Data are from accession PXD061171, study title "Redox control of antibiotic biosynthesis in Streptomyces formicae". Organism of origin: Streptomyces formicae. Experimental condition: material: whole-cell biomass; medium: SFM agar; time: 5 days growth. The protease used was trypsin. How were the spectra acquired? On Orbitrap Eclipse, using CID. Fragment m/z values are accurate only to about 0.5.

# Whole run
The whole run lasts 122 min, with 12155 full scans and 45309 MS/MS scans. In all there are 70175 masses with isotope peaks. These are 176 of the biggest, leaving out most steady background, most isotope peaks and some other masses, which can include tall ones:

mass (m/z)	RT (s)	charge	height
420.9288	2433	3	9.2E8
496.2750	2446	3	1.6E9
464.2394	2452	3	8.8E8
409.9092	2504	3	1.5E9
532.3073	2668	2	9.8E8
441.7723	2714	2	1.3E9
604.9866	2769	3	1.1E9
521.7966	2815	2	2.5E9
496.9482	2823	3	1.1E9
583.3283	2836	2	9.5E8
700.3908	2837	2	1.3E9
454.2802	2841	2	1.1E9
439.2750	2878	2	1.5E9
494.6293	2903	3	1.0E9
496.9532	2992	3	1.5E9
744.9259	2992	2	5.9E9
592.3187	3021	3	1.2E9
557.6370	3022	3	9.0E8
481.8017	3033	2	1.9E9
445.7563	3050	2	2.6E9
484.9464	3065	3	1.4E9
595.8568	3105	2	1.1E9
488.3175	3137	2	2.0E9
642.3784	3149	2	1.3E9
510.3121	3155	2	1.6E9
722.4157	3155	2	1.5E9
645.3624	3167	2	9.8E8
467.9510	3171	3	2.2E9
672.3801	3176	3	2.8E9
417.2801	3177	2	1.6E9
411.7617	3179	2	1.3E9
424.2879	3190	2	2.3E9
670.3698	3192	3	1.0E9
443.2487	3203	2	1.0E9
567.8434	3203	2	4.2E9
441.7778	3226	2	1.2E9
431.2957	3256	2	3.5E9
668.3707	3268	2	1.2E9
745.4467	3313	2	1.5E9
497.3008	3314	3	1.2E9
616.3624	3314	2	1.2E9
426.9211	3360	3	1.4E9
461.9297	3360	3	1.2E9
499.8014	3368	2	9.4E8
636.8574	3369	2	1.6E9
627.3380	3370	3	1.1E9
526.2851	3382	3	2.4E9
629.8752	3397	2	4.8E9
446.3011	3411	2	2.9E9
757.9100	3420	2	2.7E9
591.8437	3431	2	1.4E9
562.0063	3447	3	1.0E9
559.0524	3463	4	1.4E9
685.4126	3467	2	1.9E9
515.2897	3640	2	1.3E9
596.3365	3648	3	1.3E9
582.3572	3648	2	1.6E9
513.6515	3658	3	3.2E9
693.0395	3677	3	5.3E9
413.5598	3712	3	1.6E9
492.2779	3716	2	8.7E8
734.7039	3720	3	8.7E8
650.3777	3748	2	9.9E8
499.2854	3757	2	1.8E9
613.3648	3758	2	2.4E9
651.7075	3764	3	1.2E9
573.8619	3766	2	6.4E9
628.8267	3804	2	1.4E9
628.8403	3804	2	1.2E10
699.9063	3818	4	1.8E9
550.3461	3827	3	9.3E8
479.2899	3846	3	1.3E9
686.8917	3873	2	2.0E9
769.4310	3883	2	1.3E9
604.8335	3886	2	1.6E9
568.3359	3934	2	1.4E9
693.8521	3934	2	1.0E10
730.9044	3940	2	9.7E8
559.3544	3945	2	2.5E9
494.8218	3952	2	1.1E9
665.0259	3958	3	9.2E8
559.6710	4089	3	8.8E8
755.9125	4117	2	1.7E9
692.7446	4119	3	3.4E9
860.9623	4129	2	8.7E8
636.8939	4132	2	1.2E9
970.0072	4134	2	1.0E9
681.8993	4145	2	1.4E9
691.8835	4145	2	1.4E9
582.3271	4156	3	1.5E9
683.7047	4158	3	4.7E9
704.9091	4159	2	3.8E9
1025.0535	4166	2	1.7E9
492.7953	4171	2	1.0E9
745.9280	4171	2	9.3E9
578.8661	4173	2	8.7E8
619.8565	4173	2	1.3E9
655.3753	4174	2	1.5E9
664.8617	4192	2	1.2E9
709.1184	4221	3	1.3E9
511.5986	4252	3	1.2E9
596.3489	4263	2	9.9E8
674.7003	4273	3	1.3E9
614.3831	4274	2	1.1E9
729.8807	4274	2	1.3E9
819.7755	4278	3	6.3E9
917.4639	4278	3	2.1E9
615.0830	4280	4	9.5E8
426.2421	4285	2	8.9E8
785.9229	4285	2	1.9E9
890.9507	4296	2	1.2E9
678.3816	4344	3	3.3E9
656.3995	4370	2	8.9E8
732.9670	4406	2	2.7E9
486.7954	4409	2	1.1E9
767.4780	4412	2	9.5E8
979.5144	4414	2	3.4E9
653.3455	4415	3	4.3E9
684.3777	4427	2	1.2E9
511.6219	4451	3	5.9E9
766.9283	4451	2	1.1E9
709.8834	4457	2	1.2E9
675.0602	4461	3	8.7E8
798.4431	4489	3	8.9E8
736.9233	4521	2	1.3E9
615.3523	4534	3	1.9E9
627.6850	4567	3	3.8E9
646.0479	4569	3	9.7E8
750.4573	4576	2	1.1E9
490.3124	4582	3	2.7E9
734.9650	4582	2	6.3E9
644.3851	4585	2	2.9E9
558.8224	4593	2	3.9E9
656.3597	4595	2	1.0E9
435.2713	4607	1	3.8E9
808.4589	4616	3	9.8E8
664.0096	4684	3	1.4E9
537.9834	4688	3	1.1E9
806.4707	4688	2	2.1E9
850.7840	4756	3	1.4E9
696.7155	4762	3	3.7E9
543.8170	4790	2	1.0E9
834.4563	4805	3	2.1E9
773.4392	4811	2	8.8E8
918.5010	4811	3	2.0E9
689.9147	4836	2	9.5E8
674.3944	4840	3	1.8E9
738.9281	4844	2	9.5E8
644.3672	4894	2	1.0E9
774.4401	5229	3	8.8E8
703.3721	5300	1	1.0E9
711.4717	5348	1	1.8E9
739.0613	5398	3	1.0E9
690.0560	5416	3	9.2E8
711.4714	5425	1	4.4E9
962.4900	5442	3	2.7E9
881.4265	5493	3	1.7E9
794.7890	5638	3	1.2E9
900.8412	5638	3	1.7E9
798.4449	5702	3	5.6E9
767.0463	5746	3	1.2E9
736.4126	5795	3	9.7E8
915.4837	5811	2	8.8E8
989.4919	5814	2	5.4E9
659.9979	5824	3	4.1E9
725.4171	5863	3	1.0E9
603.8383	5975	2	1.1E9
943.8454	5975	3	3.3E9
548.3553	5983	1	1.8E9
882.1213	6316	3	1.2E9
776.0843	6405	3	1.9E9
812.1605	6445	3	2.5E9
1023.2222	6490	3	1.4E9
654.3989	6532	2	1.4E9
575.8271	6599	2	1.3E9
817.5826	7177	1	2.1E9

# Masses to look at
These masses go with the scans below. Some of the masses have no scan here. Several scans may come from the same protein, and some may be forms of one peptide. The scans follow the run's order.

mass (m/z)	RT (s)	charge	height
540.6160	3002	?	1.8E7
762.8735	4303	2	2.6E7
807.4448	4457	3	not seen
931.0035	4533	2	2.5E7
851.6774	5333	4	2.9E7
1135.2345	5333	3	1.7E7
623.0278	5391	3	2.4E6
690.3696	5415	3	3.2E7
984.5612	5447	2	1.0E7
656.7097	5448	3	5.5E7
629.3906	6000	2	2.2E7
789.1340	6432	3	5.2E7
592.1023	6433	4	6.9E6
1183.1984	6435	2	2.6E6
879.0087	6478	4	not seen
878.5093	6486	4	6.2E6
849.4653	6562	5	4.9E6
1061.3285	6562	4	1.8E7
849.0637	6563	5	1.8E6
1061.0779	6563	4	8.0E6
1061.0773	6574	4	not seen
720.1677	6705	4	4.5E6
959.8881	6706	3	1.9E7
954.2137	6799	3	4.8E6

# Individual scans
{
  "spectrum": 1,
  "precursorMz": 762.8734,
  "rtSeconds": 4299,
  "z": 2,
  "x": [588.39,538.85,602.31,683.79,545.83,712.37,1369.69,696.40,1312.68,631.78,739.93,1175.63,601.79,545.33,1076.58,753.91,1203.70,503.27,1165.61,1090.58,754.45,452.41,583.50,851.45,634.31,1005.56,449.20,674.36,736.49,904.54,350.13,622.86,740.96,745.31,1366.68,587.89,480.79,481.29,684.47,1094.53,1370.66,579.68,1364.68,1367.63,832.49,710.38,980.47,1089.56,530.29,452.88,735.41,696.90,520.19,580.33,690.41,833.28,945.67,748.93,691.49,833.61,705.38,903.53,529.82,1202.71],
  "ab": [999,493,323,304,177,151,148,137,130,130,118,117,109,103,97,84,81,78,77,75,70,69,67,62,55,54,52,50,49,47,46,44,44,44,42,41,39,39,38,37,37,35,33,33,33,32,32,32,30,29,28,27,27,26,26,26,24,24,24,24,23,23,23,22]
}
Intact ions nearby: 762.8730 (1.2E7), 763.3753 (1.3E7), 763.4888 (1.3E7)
Plausible peptides:
* [TMTpro]-NLGFDENAFGH: high, 90%
Ions assigned: 545.33 y5 | 674.36 y6 | 736.49 b4 | 753.91 p-H2O 2+ | 851.45 b5 | 980.47 b6 | 1076.58 b7-H2O | 1089.56 y10-NH3 | 1094.53 b7 | 1165.61 b8 | 1312.68 b9 | 1369.69 b10 | 1370.66 b10 M+1

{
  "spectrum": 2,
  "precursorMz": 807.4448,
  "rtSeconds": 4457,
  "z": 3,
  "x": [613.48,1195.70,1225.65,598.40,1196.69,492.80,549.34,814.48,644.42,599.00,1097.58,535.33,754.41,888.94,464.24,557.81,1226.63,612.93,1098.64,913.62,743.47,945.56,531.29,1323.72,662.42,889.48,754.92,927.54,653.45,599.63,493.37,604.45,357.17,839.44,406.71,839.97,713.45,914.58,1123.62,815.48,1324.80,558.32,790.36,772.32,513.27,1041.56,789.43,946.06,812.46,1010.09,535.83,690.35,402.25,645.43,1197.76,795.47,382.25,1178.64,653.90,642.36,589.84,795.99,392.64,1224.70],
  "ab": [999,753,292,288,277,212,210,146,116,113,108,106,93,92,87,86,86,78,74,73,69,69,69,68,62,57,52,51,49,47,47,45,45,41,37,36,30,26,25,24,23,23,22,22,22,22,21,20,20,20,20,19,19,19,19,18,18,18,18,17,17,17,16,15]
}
Plausible peptides:
* [TMTpro]-AHEAVDGLQPGQVAVIENLR: very high, 99%
Ions assigned: 357.17 b4 2+ | 402.25 y3 | 406.71 b5 2+ | 464.24 b6 2+ | 492.80 b7 2+ | 531.29 y4 | 549.34 b8 2+ | 598.40 y11 2+ | 613.48 b9 2+ | 642.36 b3 | 644.42 y5 | 645.43 y5 M+1 | 713.45 b4 | 743.47 y6 | 754.41 b12 2+ | 812.46 b5 | 814.48 y7 | 815.48 y7 M+1 | 839.44 b14 2+ | 888.94 b15 2+ | 913.62 y8 | 914.58 y8 M+1 | 927.54 b6 | 1041.56 y9 | 1097.58 b8 | 1123.62 b19 2+ | 1195.70 y11 | 1196.69 y11 M+1 | 1225.65 b9 | 1226.63 b9 M+1 | 1323.72 y12 | 1324.80 y12 M+1

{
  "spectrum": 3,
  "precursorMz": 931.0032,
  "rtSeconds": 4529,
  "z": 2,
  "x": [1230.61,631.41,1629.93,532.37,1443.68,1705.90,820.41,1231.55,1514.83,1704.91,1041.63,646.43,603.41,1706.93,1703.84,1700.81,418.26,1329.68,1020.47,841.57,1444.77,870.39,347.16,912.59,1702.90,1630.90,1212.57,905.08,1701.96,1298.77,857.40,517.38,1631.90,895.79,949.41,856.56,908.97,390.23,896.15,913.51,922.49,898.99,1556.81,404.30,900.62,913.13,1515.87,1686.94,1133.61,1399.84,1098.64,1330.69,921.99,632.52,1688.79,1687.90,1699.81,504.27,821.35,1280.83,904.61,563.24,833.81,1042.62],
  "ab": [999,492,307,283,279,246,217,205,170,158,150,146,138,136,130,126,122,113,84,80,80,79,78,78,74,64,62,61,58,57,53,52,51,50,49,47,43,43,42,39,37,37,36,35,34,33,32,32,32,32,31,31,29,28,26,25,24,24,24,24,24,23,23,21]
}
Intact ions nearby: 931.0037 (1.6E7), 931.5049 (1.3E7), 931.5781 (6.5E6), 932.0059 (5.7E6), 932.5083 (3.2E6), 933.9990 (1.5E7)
Plausible peptides:
* [TMTpro]-LNVPLAEGSITDDGR: very high, 99%
Ions assigned: 347.16 y3 | 390.23 a1 | 418.26 b1 | 504.27 a2 | 532.37 b2 | 563.24 y5 | 603.41 a3 | 631.41 b3 | 632.52 b3 M+1 | 820.41 y8 | 821.35 y8 M+1 | 841.57 b5 | 912.59 b6 | 921.99 p-H2O 2+ | 949.41 y9 | 1020.47 y10 | 1041.63 b7 | 1042.62 b7 M+1 | 1098.64 b8 | 1133.61 y11 | 1212.57 y12-H2O | 1230.61 y12 | 1231.55 y12 M+1 | 1280.83 b10-H2O | 1298.77 b10 | 1329.68 y13 | 1330.69 y13 M+1 | 1399.84 b11 | 1443.68 y14 | 1444.77 y14 M+1 | 1514.83 b12 | 1515.87 b12 M+1 | 1629.93 b13 | 1630.90 b13 M+1 | 1686.94 b14 | 1687.90 b14 M+1

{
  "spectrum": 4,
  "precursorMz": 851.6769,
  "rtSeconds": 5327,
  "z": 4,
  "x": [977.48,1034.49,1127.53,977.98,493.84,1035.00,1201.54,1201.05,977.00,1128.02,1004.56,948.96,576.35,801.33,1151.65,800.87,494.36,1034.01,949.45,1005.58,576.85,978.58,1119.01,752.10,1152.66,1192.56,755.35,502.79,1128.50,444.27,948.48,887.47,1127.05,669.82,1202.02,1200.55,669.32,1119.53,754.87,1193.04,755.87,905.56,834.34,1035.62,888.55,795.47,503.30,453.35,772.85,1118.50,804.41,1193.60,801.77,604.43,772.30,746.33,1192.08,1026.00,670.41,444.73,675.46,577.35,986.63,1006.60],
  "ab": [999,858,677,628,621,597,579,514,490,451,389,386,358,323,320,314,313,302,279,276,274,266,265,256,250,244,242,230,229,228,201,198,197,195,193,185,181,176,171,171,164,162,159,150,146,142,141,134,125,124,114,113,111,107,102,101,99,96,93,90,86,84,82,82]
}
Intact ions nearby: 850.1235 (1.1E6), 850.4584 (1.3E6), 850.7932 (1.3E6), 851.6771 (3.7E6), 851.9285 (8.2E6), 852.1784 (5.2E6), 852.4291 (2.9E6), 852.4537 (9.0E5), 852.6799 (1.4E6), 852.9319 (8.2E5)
Plausible peptides:
* [TMTpro]-IADAETVFWNGPVGVAEHPDYAN[Deamidated]GTAAVAR: moderate, 65%
Ions assigned: 576.35 a3 | 604.43 b3 | 675.46 b4 | 772.85 y15 2+ | 800.87 y23 3+ | 804.41 b5 | 887.47 b6-H2O | 905.56 b6 | 948.96 y19 2+ | 977.00 y20 2+ | 986.63 b7-H2O | 1004.56 b7 | 1005.58 b7 M+1 | 1034.49 y21 2+ | 1127.53 y22 2+ | 1151.65 b8 | 1152.66 b8 M+1 | 1201.05 y23 2+

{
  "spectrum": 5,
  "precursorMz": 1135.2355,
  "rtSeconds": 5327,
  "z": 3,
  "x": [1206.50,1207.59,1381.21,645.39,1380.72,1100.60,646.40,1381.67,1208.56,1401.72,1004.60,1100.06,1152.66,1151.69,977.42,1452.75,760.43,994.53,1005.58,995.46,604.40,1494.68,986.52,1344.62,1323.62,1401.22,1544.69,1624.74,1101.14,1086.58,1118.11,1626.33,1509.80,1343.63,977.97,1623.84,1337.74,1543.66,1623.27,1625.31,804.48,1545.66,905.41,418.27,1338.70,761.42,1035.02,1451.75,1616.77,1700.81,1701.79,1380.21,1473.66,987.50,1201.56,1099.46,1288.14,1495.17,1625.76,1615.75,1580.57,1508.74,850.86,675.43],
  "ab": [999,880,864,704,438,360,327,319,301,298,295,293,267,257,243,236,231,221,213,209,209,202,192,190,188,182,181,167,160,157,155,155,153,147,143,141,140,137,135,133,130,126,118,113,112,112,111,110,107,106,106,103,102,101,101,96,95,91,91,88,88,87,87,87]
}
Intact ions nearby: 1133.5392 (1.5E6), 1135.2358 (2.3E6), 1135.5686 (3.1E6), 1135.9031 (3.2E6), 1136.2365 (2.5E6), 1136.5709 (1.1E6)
Plausible peptides:
* [TMTpro]-IADAETVFWNGPVGVAEHPDYAN[Deamidated]GTAAVAR: very high, 98%
Ions assigned: 418.27 b1 | 604.40 b3 | 645.39 y7 | 646.40 y7 M+1 | 675.43 b4 | 760.43 y8 | 761.42 y8 M+1 | 804.48 b5 | 850.86 y17 2+ | 905.41 b6 | 977.42 y20 2+ or y10-NH3 | 986.52 b7-H2O | 987.50 b7-H2O M+1 | 994.53 y10 | 1004.60 b7 | 1005.58 b7 M+1 | 1100.06 b18 2+ | 1118.11 y22-H2O 2+ | 1151.69 b8 | 1206.50 y12 | 1207.59 y12 M+1 | 1337.74 b9 | 1338.70 b9 M+1 | 1343.63 y13 | 1380.21 b23 2+ | 1451.75 b10 | 1494.68 b26 2+ | 1508.74 b11 | 1543.66 y15

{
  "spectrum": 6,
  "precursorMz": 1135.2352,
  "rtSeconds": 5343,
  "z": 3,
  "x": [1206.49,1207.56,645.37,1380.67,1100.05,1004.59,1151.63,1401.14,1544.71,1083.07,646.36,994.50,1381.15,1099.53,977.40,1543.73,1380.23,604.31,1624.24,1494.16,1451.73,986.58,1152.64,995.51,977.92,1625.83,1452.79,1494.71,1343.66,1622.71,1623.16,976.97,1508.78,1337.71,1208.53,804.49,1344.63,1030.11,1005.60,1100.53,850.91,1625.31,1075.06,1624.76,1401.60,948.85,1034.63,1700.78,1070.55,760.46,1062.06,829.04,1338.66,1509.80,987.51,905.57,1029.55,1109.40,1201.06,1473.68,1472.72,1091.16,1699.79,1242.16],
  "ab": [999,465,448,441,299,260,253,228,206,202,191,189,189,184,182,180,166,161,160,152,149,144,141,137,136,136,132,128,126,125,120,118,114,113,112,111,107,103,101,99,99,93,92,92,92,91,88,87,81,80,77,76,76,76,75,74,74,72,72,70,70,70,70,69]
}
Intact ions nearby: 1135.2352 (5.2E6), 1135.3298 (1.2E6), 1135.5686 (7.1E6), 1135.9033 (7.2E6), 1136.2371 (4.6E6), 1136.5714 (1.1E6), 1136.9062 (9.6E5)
The same precursor as scan 5 and at about the same time. The peaks in common include that scan's b23 2+, b26 2+, y7, y8, y10, y12, y13 and y15.
Plausible peptides:
* [TMTpro]-IADAETVFWNGPVGVAEHPDYAN[Deamidated]GTAAVAR: very high, 98%
Ions assigned: 604.31 b3 | 645.37 y7 | 646.36 y7 M+1 | 760.46 y8 | 804.49 b5 | 905.57 b6 | 948.85 y19 2+ | 976.97 y20 2+ | 986.58 b7-H2O | 987.51 b7-H2O M+1 | 994.50 y10 | 995.51 y10 M+1 | 1004.59 b7 | 1005.60 b7 M+1 | 1100.05 b18 2+ | 1109.40 y11 | 1151.63 b8 | 1152.64 b8 M+1 | 1201.06 y23 2+ | 1206.49 y12 | 1207.56 y12 M+1 | 1337.71 b9 | 1338.66 b9 M+1 | 1343.66 y13 | 1344.63 y13 M+1 | 1380.23 b23 2+ | 1401.14 y27 2+ | 1451.73 b10 | 1452.79 b10 M+1 | 1472.72 y14 | 1473.68 y14 M+1 | 1494.16 y29 2+ | 1494.71 b26 2+ | 1508.78 b11 | 1509.80 b11 M+1 | 1543.73 y15 | 1544.71 y15 M+1 | 1624.76 y16-H2O | 1699.79 y17 | 1700.78 y17 M+1

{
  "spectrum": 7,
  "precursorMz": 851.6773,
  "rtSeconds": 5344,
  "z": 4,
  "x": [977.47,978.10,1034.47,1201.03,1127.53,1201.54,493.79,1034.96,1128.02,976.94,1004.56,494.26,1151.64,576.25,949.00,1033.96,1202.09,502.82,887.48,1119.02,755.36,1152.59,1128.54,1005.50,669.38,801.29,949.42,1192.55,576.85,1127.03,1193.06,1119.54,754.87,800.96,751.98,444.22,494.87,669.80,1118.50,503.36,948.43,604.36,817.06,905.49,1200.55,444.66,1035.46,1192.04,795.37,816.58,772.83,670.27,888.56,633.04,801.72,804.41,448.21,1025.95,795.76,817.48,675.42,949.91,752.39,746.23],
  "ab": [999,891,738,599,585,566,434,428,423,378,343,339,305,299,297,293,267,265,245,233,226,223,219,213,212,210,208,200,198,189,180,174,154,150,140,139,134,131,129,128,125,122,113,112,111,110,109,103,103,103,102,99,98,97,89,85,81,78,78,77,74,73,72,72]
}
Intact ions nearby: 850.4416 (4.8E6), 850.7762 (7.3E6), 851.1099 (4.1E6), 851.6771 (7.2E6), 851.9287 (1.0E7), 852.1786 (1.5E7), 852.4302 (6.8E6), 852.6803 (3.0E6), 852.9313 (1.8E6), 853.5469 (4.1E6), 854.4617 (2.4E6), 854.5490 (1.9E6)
Same neutral mass as scan 6, in a different charge state and at about the same time. The peaks in common include scan 6's b3, b5, b6, b7, b8, y19 2+ and y23 2+.
Plausible peptides:
* [TMTpro]-IADAETVFWNGPVGVAEHPDYAN[Deamidated]GTAAVAR: low, 60%
Ions assigned: 604.36 b3 | 675.42 b4 | 751.98 y22 3+ | 772.83 y15 2+ | 800.96 y23 3+ | 804.41 b5 | 887.48 b6-H2O | 888.56 b6-H2O M+1 | 905.49 b6 | 948.43 y19 2+ | 977.47 y20 2+ | 1004.56 b7 | 1005.50 b7 M+1 | 1034.47 y21 2+ | 1127.53 y22 2+ | 1151.64 b8 | 1152.59 b8 M+1 | 1201.03 y23 2+

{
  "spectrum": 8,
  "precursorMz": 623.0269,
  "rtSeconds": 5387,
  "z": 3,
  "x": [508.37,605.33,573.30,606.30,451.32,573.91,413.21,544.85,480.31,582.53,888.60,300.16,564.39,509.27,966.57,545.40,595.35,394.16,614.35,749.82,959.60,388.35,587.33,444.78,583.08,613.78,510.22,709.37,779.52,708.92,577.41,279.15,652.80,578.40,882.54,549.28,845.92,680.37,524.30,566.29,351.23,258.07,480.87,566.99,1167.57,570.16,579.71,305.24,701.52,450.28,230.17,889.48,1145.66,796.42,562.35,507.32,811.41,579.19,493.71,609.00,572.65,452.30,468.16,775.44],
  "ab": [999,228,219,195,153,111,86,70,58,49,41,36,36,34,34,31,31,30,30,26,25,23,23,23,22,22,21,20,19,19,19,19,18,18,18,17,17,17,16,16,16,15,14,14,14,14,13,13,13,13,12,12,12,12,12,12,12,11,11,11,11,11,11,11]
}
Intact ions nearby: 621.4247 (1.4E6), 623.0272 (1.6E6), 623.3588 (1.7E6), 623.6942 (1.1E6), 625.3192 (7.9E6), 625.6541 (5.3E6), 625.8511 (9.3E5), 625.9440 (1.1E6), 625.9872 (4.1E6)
Plausible peptides:
* [TMTpro]-IDELLAEGVDGK[TMTpro]: very high, 99%
Ions assigned: 451.32 y1 | 452.30 y1 M+1 | 480.31 b6 2+ | 508.37 y2 | 509.27 y2 M+1 | 544.85 b7 2+ | 564.39 b8-H2O 2+ | 573.30 b8 2+ | 605.33 y3-H2O | 613.78 b9-H2O 2+ | 888.60 b5 | 889.48 b5 M+1 | 959.60 b6

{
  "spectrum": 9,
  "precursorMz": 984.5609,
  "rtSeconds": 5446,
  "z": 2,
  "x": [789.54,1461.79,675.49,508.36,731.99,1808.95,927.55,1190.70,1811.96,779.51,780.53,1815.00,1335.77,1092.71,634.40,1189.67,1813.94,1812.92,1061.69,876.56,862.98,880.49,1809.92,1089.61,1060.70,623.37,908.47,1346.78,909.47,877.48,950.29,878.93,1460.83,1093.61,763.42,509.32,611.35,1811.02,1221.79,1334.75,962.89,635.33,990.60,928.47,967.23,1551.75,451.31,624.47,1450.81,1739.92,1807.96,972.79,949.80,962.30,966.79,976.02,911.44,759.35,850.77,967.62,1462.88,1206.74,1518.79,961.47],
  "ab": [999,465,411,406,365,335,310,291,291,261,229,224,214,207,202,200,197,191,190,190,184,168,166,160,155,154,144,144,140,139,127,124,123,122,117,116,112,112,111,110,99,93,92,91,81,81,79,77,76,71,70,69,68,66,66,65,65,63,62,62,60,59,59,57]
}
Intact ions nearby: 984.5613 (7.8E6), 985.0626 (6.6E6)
Compared with scan 8, this peptide measures about 101.05 Da heavier. Recurring here: scan 8's y1 and y2. Shifted by that mass: that scan's b6 to 1060.70 (b7 here).
Plausible peptides:
* [TMTpro]-TIDELLAEGVDGK[TMTpro]: very high, 99%
Ions assigned: 451.31 y1 | 508.36 y2 | 509.32 y2 M+1 | 623.37 y3 | 624.47 y3 M+1 | 634.40 b3 | 635.33 b3 M+1 | 763.42 b4 | 779.51 y5 | 876.56 b5 | 908.47 y6 | 961.47 y7-H2O | 1060.70 b7 | 1092.71 y8 | 1093.61 y8 M+1 | 1189.67 b8 | 1334.75 y10 | 1460.83 b11

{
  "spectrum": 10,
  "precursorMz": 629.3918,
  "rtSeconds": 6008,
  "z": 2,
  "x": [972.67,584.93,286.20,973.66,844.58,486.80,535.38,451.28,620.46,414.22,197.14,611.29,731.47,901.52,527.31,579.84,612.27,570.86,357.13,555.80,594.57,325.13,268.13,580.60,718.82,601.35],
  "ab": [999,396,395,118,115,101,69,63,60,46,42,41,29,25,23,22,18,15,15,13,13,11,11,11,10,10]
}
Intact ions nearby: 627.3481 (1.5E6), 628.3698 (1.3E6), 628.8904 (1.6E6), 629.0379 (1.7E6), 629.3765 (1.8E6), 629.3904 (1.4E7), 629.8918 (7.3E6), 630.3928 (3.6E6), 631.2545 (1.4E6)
Plausible peptides:
* [TMTpro]-LAELLGAPVA: high, 90%
Ions assigned: 268.13 y3-H2O | 286.20 y3 | 414.22 y5 | 527.31 y6 | 620.46 p-H2O 2+ | 731.47 b4 | 844.58 b5 | 901.52 b6 | 972.67 b7 | 973.66 b7 M+1

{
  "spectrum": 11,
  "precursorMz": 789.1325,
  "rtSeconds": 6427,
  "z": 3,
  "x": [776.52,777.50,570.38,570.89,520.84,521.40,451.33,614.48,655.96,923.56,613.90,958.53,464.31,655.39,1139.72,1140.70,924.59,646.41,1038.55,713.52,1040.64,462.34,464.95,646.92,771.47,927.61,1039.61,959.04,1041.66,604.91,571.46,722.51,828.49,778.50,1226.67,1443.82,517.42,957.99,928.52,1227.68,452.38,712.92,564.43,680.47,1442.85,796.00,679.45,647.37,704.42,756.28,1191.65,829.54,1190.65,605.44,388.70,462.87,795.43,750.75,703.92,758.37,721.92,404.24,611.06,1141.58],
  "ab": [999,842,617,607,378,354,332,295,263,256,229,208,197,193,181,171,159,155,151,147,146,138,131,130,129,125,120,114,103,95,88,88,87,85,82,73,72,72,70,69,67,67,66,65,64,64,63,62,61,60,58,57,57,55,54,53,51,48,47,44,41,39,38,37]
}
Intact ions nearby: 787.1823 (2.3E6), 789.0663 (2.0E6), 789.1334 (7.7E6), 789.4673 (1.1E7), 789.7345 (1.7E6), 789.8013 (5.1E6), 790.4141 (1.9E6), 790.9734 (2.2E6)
Plausible peptides:
* [TMTpro]-VLPVDVLVSTDFPDLK[TMTpro]: very high, 99%
Ions assigned: 388.70 y4 2+ | 404.24 b1 | 451.33 y1 | 452.38 y1 M+1 | 462.34 y5 2+ | 464.31 b6 2+ | 517.42 b2 | 520.84 b7 2+ | 564.43 y2 | 570.38 b8 2+ | 604.91 b9-H2O 2+ or y8-H2O 2+ | 613.90 y8 2+ or b9 2+ | 614.48 b3 | 679.45 y3 | 712.92 b11-H2O 2+ | 713.52 b4 | 721.92 b11 2+ | 776.52 y4 | 795.43 b12 2+ | 828.49 b5 | 829.54 b5 M+1 | 923.56 y5 | 924.59 y5 M+1 | 927.61 b6 | 928.52 b6 M+1 | 958.53 b15 2+ | 1038.55 y6 | 1039.61 y6 M+1 | 1040.64 b7 | 1041.66 b7 M+1 | 1139.72 b8 or y7 | 1226.67 y8 | 1227.68 y8 M+1 | 1442.85 b11

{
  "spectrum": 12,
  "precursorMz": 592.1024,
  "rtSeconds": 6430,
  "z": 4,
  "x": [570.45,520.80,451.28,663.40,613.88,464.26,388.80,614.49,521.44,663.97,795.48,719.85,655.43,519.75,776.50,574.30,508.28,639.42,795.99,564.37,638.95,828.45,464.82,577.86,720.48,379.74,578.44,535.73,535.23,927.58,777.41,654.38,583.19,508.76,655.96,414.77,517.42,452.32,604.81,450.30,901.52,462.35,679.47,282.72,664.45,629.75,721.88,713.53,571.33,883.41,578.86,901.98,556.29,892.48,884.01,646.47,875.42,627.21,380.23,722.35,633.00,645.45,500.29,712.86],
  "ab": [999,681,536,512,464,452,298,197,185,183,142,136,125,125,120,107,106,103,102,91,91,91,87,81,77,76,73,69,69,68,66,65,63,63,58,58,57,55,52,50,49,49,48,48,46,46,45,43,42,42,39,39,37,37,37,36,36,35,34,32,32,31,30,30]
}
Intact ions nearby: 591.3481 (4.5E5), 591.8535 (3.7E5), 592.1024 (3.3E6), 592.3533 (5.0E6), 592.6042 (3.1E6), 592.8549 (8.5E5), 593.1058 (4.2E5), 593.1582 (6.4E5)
Same neutral mass as scan 11, at another charge and at about the same time. Recurring here: scan 11's b8 2+, b11 2+, b12 2+, y1, y2, y3, y4 and y4 2+.
Plausible peptides:
* [TMTpro]-VLPVDVLVSTDFPDLK[TMTpro]: very high, 99%
Ions assigned: 388.80 y4 2+ | 451.28 y1 | 452.32 y1 M+1 | 464.26 b6 2+ | 517.42 b2 | 519.75 y6 2+ | 520.80 b7 2+ | 564.37 y2 | 570.45 b8 2+ | 613.88 y8 2+ or b9 2+ | 655.43 b10-H2O 2+ | 663.40 y9 2+ | 679.47 y3 | 713.53 b4 | 719.85 y10 2+ | 721.88 b11 2+ | 776.50 y4 | 777.41 y4 M+1 | 795.48 b12 2+ | 828.45 b5 | 927.58 b6

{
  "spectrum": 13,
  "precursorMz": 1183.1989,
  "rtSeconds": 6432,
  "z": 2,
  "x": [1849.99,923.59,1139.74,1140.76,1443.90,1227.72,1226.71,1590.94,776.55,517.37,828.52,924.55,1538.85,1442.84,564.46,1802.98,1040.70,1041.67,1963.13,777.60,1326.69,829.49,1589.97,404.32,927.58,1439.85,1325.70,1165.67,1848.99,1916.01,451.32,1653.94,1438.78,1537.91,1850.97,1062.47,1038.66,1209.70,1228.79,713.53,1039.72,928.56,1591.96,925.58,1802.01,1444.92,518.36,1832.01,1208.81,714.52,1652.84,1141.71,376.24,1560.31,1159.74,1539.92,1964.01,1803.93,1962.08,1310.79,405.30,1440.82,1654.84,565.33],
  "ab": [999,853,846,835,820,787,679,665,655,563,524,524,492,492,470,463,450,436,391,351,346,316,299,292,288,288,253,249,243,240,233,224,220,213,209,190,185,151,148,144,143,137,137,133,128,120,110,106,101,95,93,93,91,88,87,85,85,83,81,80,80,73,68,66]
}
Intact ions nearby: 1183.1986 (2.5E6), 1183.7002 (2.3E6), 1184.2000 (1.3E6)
The same neutral mass as scan 12, at another charge and at about the same time. Recurring here: scan 12's b2, b4, b5, b6, y1, y2 and y4.
Plausible peptides:
* [TMTpro]-VLPVDVLVSTDFPDLK[TMTpro]: very high, 99%
Ions assigned: 376.24 a1 | 404.32 b1 | 405.30 b1 M+1 | 451.32 y1 | 517.37 b2 | 518.36 b2 M+1 | 564.46 y2 | 565.33 y2 M+1 | 713.53 b4 | 776.55 y4 | 777.60 y4 M+1 | 828.52 b5 | 829.49 b5 M+1 | 923.59 y5 | 924.55 y5 M+1 | 927.58 b6 | 928.56 b6 M+1 | 1038.66 y6 | 1039.72 y6 M+1 | 1040.70 b7 | 1139.74 b8 or y7 | 1208.81 b9-H2O | 1209.70 y8-NH3 | 1226.71 y8 | 1310.79 b10-NH3 | 1325.70 y9 | 1438.78 y10 | 1442.84 b11 | 1537.91 y11 | 1589.97 b12 | 1652.84 y12 | 1802.01 b14 | 1832.01 y14-NH3 | 1848.99 y14 | 1962.08 y15

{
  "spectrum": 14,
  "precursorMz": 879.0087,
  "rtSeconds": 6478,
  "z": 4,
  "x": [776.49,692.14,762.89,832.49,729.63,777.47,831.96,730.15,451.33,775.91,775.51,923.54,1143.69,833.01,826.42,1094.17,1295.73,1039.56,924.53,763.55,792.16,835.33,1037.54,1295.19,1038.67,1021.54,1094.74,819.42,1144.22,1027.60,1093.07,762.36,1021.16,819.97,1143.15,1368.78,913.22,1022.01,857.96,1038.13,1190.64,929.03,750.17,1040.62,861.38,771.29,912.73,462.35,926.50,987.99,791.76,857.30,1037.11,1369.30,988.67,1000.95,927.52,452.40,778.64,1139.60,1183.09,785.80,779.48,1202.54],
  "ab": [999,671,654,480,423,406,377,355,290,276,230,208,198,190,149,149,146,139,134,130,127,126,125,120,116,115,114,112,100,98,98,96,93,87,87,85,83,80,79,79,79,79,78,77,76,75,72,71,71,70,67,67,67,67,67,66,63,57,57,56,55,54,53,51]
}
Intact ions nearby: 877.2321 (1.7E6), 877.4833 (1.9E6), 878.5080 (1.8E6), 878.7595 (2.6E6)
Plausible peptides:
* [TMTpro]-AEK[TMTpro]N[Deamidated]GVELVLPVDVLVSTDFPDLK[TMTpro] via the M+2 peak: moderate, 65%
Ions assigned: 451.33 y1 | 452.40 y1 M+1 | 462.35 y5 2+ | 775.51 b9 2+ | 776.49 y4 | 777.47 y4 M+1 | 832.49 b10 2+ | 923.54 y5 | 924.53 y5 M+1 | 1021.54 y6-NH3 | 1037.54 b14 2+ | 1139.60 y7 | 1143.15 b16 2+ or y18-H2O 2+ | 1190.64 b6-H2O | 1295.19 b19 2+

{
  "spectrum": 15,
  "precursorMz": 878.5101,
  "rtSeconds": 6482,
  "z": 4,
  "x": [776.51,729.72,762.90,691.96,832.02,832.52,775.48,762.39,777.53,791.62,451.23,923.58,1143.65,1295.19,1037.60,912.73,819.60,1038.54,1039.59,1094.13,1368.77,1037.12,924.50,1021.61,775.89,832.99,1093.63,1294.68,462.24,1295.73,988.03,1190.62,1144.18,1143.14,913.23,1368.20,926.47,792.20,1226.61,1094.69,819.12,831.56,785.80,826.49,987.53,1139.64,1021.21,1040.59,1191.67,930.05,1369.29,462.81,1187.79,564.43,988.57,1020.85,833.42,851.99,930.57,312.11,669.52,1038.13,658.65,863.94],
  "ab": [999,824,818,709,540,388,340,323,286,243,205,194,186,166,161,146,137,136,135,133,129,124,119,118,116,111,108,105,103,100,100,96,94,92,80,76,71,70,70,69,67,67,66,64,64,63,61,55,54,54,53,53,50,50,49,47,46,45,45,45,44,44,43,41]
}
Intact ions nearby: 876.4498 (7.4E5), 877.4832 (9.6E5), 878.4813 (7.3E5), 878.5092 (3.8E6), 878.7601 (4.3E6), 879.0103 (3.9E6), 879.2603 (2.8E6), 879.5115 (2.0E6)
Relative to scan 13, the neutral mass is about 1145.63 Da heavier. Recurring here: scan 13's y1, y2, y4, y5 and y8.
Plausible peptides:
* [TMTpro]-AEK[TMTpro]N[Deamidated]GVELVLPVDVLVSTDFPDLK[TMTpro]: high, 90%
Ions assigned: 451.23 y1 | 462.24 y5 2+ | 564.43 y2 | 669.52 b7 2+ | 775.48 b9 2+ | 776.51 y4 | 777.53 y4 M+1 | 832.02 b10 2+ | 923.58 y5 | 924.50 y5 M+1 | 930.05 b12 2+ | 988.03 b13 2+ | 1021.61 y6-NH3 | 1037.60 b14 2+ | 1094.13 b15 2+ | 1139.64 y7 | 1143.14 b16 2+ or y18-H2O 2+ | 1190.62 b6-H2O | 1226.61 y8 | 1295.19 b19 2+ | 1368.20 b20 2+

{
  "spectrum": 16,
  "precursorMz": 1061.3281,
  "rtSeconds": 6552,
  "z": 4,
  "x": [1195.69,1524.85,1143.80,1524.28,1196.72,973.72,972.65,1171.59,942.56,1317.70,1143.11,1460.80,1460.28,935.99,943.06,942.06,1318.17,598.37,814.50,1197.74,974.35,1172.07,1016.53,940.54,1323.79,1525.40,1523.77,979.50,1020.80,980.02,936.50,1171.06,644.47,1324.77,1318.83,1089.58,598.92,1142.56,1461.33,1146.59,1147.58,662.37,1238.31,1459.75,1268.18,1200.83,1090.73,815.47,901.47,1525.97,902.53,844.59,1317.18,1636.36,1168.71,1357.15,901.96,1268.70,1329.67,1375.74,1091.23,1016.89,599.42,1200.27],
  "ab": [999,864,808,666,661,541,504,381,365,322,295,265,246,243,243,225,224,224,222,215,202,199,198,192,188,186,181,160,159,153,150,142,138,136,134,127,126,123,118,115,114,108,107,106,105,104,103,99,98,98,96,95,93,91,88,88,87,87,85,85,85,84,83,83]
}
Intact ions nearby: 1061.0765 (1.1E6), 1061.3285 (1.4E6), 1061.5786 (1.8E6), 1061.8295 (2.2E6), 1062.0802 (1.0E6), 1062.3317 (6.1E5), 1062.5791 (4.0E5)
Plausible peptides:
* [TMTpro]-LAELLGAPVAFAQDTVGPAAHEAVDGLQPGQVAVIENLR via the M+1 peak: high, 85%
Ions assigned: 598.37 y11 2+ | 644.47 y5 | 662.37 y12 2+ | 814.50 y7 | 815.47 y7 M+1 | 844.59 b5 | 901.47 b6 | 972.65 b7 | 1142.56 y22 2+ | 1168.71 b9 | 1171.59 y23 2+ | 1195.69 y11 | 1196.72 y11 M+1 | 1268.18 b23 2+ | 1317.70 b24 2+ | 1323.79 y12 | 1324.77 y12 M+1 | 1459.75 b27 2+ | 1524.28 b28 2+

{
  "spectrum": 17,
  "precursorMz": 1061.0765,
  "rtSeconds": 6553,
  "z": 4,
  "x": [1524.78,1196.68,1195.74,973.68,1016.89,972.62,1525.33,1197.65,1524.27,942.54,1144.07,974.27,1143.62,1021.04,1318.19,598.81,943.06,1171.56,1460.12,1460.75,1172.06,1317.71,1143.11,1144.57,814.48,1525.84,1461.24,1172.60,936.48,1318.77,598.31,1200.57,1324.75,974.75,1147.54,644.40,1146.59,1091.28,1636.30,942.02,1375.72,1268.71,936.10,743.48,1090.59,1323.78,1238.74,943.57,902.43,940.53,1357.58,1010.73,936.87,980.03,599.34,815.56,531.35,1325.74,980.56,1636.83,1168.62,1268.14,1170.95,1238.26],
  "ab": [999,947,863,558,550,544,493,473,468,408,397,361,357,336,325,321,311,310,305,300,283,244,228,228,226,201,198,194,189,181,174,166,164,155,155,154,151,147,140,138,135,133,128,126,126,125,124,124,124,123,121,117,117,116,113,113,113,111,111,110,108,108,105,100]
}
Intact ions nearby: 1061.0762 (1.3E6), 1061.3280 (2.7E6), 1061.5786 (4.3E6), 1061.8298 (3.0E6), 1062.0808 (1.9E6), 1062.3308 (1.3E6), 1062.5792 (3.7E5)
Relative to scan 2, the neutral mass is about 1820.96 Da heavier. The peaks in common include scan 2's y4, y5, y6, y7, y11, y11 2+ and y12. Shifted by that mass, divided by the ion's charge: that scan's b4 2+ to 1268.14 (b23 2+ here), b8 2+ to 1460.12 (b27 2+ here), b9 2+ to 1524.27 (b28 2+ here).
Plausible peptides:
* [TMTpro]-LAELLGAPVAFAQDTVGPAAHEAVDGLQPGQVAVIENLR: high, 90%
Ions assigned: 531.35 y4 | 598.31 y11 2+ | 644.40 y5 | 743.48 y6 | 814.48 y7 | 815.56 y7 M+1 | 972.62 b7 | 1168.62 b9 | 1171.56 y23 2+ | 1195.74 y11 | 1268.14 b23 2+ | 1317.71 b24 2+ | 1323.78 y12 | 1460.12 b27 2+ | 1524.27 b28 2+

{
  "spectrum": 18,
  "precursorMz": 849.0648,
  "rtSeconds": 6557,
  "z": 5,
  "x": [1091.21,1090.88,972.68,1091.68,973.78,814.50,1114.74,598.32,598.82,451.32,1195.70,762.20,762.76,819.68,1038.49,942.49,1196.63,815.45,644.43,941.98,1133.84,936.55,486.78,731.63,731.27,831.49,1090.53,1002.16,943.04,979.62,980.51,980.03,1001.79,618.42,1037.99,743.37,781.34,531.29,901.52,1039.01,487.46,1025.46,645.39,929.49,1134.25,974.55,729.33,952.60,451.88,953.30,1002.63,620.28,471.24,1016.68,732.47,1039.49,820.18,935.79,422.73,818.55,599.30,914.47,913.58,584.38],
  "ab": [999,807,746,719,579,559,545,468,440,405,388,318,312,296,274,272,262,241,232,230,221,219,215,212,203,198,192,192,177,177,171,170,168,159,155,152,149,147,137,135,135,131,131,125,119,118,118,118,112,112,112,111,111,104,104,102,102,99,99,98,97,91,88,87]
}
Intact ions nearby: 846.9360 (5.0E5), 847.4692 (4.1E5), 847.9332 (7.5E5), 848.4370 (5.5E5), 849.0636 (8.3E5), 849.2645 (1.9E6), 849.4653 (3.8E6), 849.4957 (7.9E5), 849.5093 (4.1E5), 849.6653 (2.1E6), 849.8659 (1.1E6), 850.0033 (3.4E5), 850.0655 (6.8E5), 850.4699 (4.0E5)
Same neutral mass as scan 17, in a different charge state and at about the same time. The peaks in common include that scan's b7, y4, y5, y6, y7, y11 and y11 2+.
Plausible peptides:
* [TMTpro]-LAELLGAPVAFAQDTVGPAAHEAVDGLQPGQVAVIENLR: high, 90%
Ions assigned: 451.32 b6 2+ | 531.29 y4 | 598.32 y11 2+ | 618.42 b3 | 644.43 y5 | 743.37 y6 | 762.20 y22 3+ | 814.50 y7 | 815.45 y7 M+1 | 913.58 y8 | 972.68 b7 | 973.78 b7 M+1 | 1090.88 y32 3+ | 1195.70 y11 | 1196.63 y11 M+1

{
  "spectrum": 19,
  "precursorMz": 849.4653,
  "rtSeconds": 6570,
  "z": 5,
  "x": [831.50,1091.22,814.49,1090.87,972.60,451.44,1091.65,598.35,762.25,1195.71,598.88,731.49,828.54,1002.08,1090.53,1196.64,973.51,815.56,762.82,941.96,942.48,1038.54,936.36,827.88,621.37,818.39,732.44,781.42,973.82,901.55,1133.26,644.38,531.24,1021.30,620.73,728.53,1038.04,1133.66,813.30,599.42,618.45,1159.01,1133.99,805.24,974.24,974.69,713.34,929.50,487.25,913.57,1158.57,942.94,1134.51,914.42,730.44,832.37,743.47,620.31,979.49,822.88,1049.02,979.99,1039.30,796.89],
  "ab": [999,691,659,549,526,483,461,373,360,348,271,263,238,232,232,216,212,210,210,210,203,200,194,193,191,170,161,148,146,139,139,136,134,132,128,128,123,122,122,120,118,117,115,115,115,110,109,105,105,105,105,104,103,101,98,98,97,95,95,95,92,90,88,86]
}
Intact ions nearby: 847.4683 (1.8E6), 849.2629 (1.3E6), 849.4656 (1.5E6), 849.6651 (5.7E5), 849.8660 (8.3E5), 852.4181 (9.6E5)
Plausible peptides:
* [TMTpro]-LAELLGAPVAFAQDTVGPAAHEAVDGLQPGQVAVIENLR via the M+2 peak: high, 90%
Ions assigned: 451.44 b6 2+ | 531.24 y4 | 598.35 y11 2+ | 618.45 b3 | 644.38 y5 | 731.49 b4 | 732.44 b4 M+1 | 743.47 y6 | 762.25 y22 3+ | 814.49 y7 | 815.56 y7 M+1 | 901.55 b6 | 913.57 y8 | 972.60 b7 | 973.51 b7 M+1 | 1090.87 y32 3+ | 1195.71 y11 | 1196.64 y11 M+1

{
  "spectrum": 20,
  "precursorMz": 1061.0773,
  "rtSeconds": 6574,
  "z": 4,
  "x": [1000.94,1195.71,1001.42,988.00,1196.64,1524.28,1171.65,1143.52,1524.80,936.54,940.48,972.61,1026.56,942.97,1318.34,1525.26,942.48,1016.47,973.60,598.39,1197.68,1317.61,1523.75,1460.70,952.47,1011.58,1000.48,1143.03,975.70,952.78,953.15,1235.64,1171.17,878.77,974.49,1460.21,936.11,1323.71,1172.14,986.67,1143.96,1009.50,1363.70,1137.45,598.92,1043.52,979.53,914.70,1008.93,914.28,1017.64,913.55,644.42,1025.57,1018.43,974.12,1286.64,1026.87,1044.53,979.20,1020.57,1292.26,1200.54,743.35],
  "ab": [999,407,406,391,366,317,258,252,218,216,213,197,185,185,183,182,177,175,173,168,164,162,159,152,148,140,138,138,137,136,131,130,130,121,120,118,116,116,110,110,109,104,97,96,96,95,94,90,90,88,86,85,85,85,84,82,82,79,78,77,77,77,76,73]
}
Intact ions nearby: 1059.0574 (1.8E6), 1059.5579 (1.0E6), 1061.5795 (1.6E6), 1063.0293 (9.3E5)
The same precursor as scan 17 and at about the same time. Recurring here: that scan's b24 2+, b27 2+, b28 2+, y5, y6, y11, y11 2+ and y12.
Plausible peptides:
* [TMTpro]-LAELLGAPVAFAQDTVGPAAHEAVDGLQPGQVAVIENLR: high, 90%
Ions assigned: 598.39 y11 2+ | 644.42 y5 | 743.35 y6 | 913.55 y8 | 952.78 y28 3+ | 972.61 b7 | 1001.42 y29 3+ | 1143.03 y22 2+ | 1171.17 y23 2+ or y35 3+ | 1195.71 y11 | 1196.64 y11 M+1 | 1317.61 b24 2+ | 1323.71 y12 | 1460.21 b27 2+ | 1524.28 b28 2+

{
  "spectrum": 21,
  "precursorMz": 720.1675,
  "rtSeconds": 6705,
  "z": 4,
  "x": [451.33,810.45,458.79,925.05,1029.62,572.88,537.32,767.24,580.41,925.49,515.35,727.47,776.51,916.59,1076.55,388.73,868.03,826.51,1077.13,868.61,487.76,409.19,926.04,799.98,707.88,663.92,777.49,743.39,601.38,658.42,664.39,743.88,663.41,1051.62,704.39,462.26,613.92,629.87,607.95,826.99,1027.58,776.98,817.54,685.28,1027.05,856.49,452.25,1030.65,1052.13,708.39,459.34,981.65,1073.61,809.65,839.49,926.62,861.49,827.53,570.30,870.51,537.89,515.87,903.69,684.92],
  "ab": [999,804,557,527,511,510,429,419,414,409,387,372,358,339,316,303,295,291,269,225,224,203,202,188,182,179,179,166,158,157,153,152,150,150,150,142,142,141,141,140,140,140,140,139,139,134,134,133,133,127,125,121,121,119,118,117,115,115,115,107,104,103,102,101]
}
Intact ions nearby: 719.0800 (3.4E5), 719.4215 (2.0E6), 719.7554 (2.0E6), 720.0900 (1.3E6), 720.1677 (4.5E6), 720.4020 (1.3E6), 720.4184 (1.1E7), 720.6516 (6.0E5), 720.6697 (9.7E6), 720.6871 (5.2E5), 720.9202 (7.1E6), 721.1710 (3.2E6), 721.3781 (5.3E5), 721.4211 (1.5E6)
Relative to scan 13, this peptide measures about 512.26 Da heavier. Shared peaks include that scan's y1 and y4. Moved by the same mass: scan 13's b1 to 916.59 (b6 here), b2 to 1029.62 (b7 here).
Plausible peptides:
* [TMTpro]-NGVELVLPVDVLVSTDFPDLK[TMTpro]: very high, 99%
Ions assigned: 388.73 y4 2+ | 451.33 y1 | 452.25 y1 M+1 | 704.39 b4 | 776.51 y4 | 776.98 b12 2+ | 817.54 b5 | 826.51 b13 2+ | 916.59 b6 | 925.05 y14 2+ | 981.65 y15 2+ | 1029.62 b7 | 1030.65 b7 M+1 | 1051.62 b17 2+

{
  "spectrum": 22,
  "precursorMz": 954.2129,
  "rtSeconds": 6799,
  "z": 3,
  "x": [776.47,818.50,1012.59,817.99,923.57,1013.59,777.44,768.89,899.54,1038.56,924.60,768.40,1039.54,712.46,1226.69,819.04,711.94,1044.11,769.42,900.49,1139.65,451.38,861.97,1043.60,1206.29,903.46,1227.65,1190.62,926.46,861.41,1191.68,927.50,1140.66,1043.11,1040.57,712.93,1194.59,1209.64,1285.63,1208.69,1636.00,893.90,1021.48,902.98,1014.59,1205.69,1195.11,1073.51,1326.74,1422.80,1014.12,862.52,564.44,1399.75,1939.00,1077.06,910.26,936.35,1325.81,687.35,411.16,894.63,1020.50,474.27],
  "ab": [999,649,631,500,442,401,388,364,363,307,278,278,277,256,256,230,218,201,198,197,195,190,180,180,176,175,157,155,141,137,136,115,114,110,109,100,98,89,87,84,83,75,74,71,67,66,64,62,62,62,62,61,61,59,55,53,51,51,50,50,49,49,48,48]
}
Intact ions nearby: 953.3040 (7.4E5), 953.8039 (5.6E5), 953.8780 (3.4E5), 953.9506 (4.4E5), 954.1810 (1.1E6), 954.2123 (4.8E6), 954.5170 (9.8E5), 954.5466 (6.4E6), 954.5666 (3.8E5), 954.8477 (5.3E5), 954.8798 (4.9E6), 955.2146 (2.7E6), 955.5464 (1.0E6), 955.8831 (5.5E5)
Relative to scan 21, the neutral mass is about 17.02 Da lighter. Recurring here: that scan's y1 and y4. Moved by the same mass, divided by the ion's charge: that scan's b4 to 687.35, b6 to 899.54, b7 to 1012.59, b12 2+ to 768.89, b13 2+ to 817.99.
Plausible peptides:
* [TMTpro]-N[Ammonia-loss]GVELVLPVDVLVSTDFPDLK[TMTpro]: moderate, 70%
Ions assigned: 451.38 y1 | 564.44 y2 | 687.35 b4 | 711.94 b11 2+ | 768.89 b12 2+ | 776.47 y4 | 777.44 y4 M+1 | 817.99 b13 2+ | 861.97 b14 2+ | 899.54 b6 | 900.49 b6 M+1 | 902.98 b15-H2O 2+ | 923.57 y5 | 924.60 y5 M+1 | 1012.59 b7 | 1013.59 b7 M+1 | 1020.50 y6-H2O | 1021.48 y6-NH3 | 1038.56 y6 | 1043.11 b17 2+ | 1139.65 y7 | 1140.66 y7 M+1 | 1205.69 b20 2+ | 1208.69 b9 | 1209.64 y8-NH3 | 1226.69 y8 | 1227.65 y8 M+1 | 1325.81 y9 | 1422.80 b11

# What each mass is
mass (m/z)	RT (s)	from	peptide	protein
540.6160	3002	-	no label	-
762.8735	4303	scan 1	[TMTpro]-NLGFDENAFGH	pgk
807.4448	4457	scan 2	[TMTpro]-AHEAVDGLQPGQVAVIENLR	pgk
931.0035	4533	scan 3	[TMTpro]-LNVPLAEGSITDDGR	pgk
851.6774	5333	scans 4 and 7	[TMTpro]-IADAETVFWNGPVGVAEHPDYAN[Deamidated]GTAAVAR (uncertain)	pgk, if the peptide is right
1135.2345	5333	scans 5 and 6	[TMTpro]-IADAETVFWNGPVGVAEHPDYAN[Deamidated]GTAAVAR	pgk
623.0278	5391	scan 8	[TMTpro]-IDELLAEGVDGK[TMTpro]	pgk
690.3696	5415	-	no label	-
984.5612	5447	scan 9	[TMTpro]-TIDELLAEGVDGK[TMTpro]	pgk
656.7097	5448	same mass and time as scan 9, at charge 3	[TMTpro]-TIDELLAEGVDGK[TMTpro]	pgk
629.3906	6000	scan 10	[TMTpro]-LAELLGAPVA	pgk
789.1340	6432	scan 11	[TMTpro]-VLPVDVLVSTDFPDLK[TMTpro]	pgk
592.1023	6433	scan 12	[TMTpro]-VLPVDVLVSTDFPDLK[TMTpro]	pgk
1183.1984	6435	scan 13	[TMTpro]-VLPVDVLVSTDFPDLK[TMTpro]	pgk
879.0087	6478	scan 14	[TMTpro]-AEK[TMTpro]N[Deamidated]GVELVLPVDVLVSTDFPDLK[TMTpro] via the M+2 peak (uncertain)	pgk, if the peptide is right
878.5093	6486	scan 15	[TMTpro]-AEK[TMTpro]N[Deamidated]GVELVLPVDVLVSTDFPDLK[TMTpro]	pgk
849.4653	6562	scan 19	[TMTpro]-LAELLGAPVAFAQDTVGPAAHEAVDGLQPGQVAVIENLR via the M+2 peak	pgk
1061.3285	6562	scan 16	[TMTpro]-LAELLGAPVAFAQDTVGPAAHEAVDGLQPGQVAVIENLR via the M+1 peak	pgk
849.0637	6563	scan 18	[TMTpro]-LAELLGAPVAFAQDTVGPAAHEAVDGLQPGQVAVIENLR	pgk
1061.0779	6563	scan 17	[TMTpro]-LAELLGAPVAFAQDTVGPAAHEAVDGLQPGQVAVIENLR	pgk
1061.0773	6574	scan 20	[TMTpro]-LAELLGAPVAFAQDTVGPAAHEAVDGLQPGQVAVIENLR	pgk
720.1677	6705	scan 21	[TMTpro]-NGVELVLPVDVLVSTDFPDLK[TMTpro]	pgk
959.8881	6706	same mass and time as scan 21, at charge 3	[TMTpro]-NGVELVLPVDVLVSTDFPDLK[TMTpro]	pgk
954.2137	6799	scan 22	[TMTpro]-N[Ammonia-loss]GVELVLPVDVLVSTDFPDLK[TMTpro] (uncertain)	pgk, if the peptide is right

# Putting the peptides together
- Scans 1, 2, 3, 5, 6, 8, 9, 10, 11, 12, 13, 15, 16, 17, 18, 19, 20 and 21: 11 peptides of Phosphoglycerate kinase (pgk, A0A291Q5S5). These scans cover residues 3-15, 23-37, 81-119, 258-281, 317-346 and 368-378 of its 403 residues. Scans 4, 7, 14 and 22 may belong here too.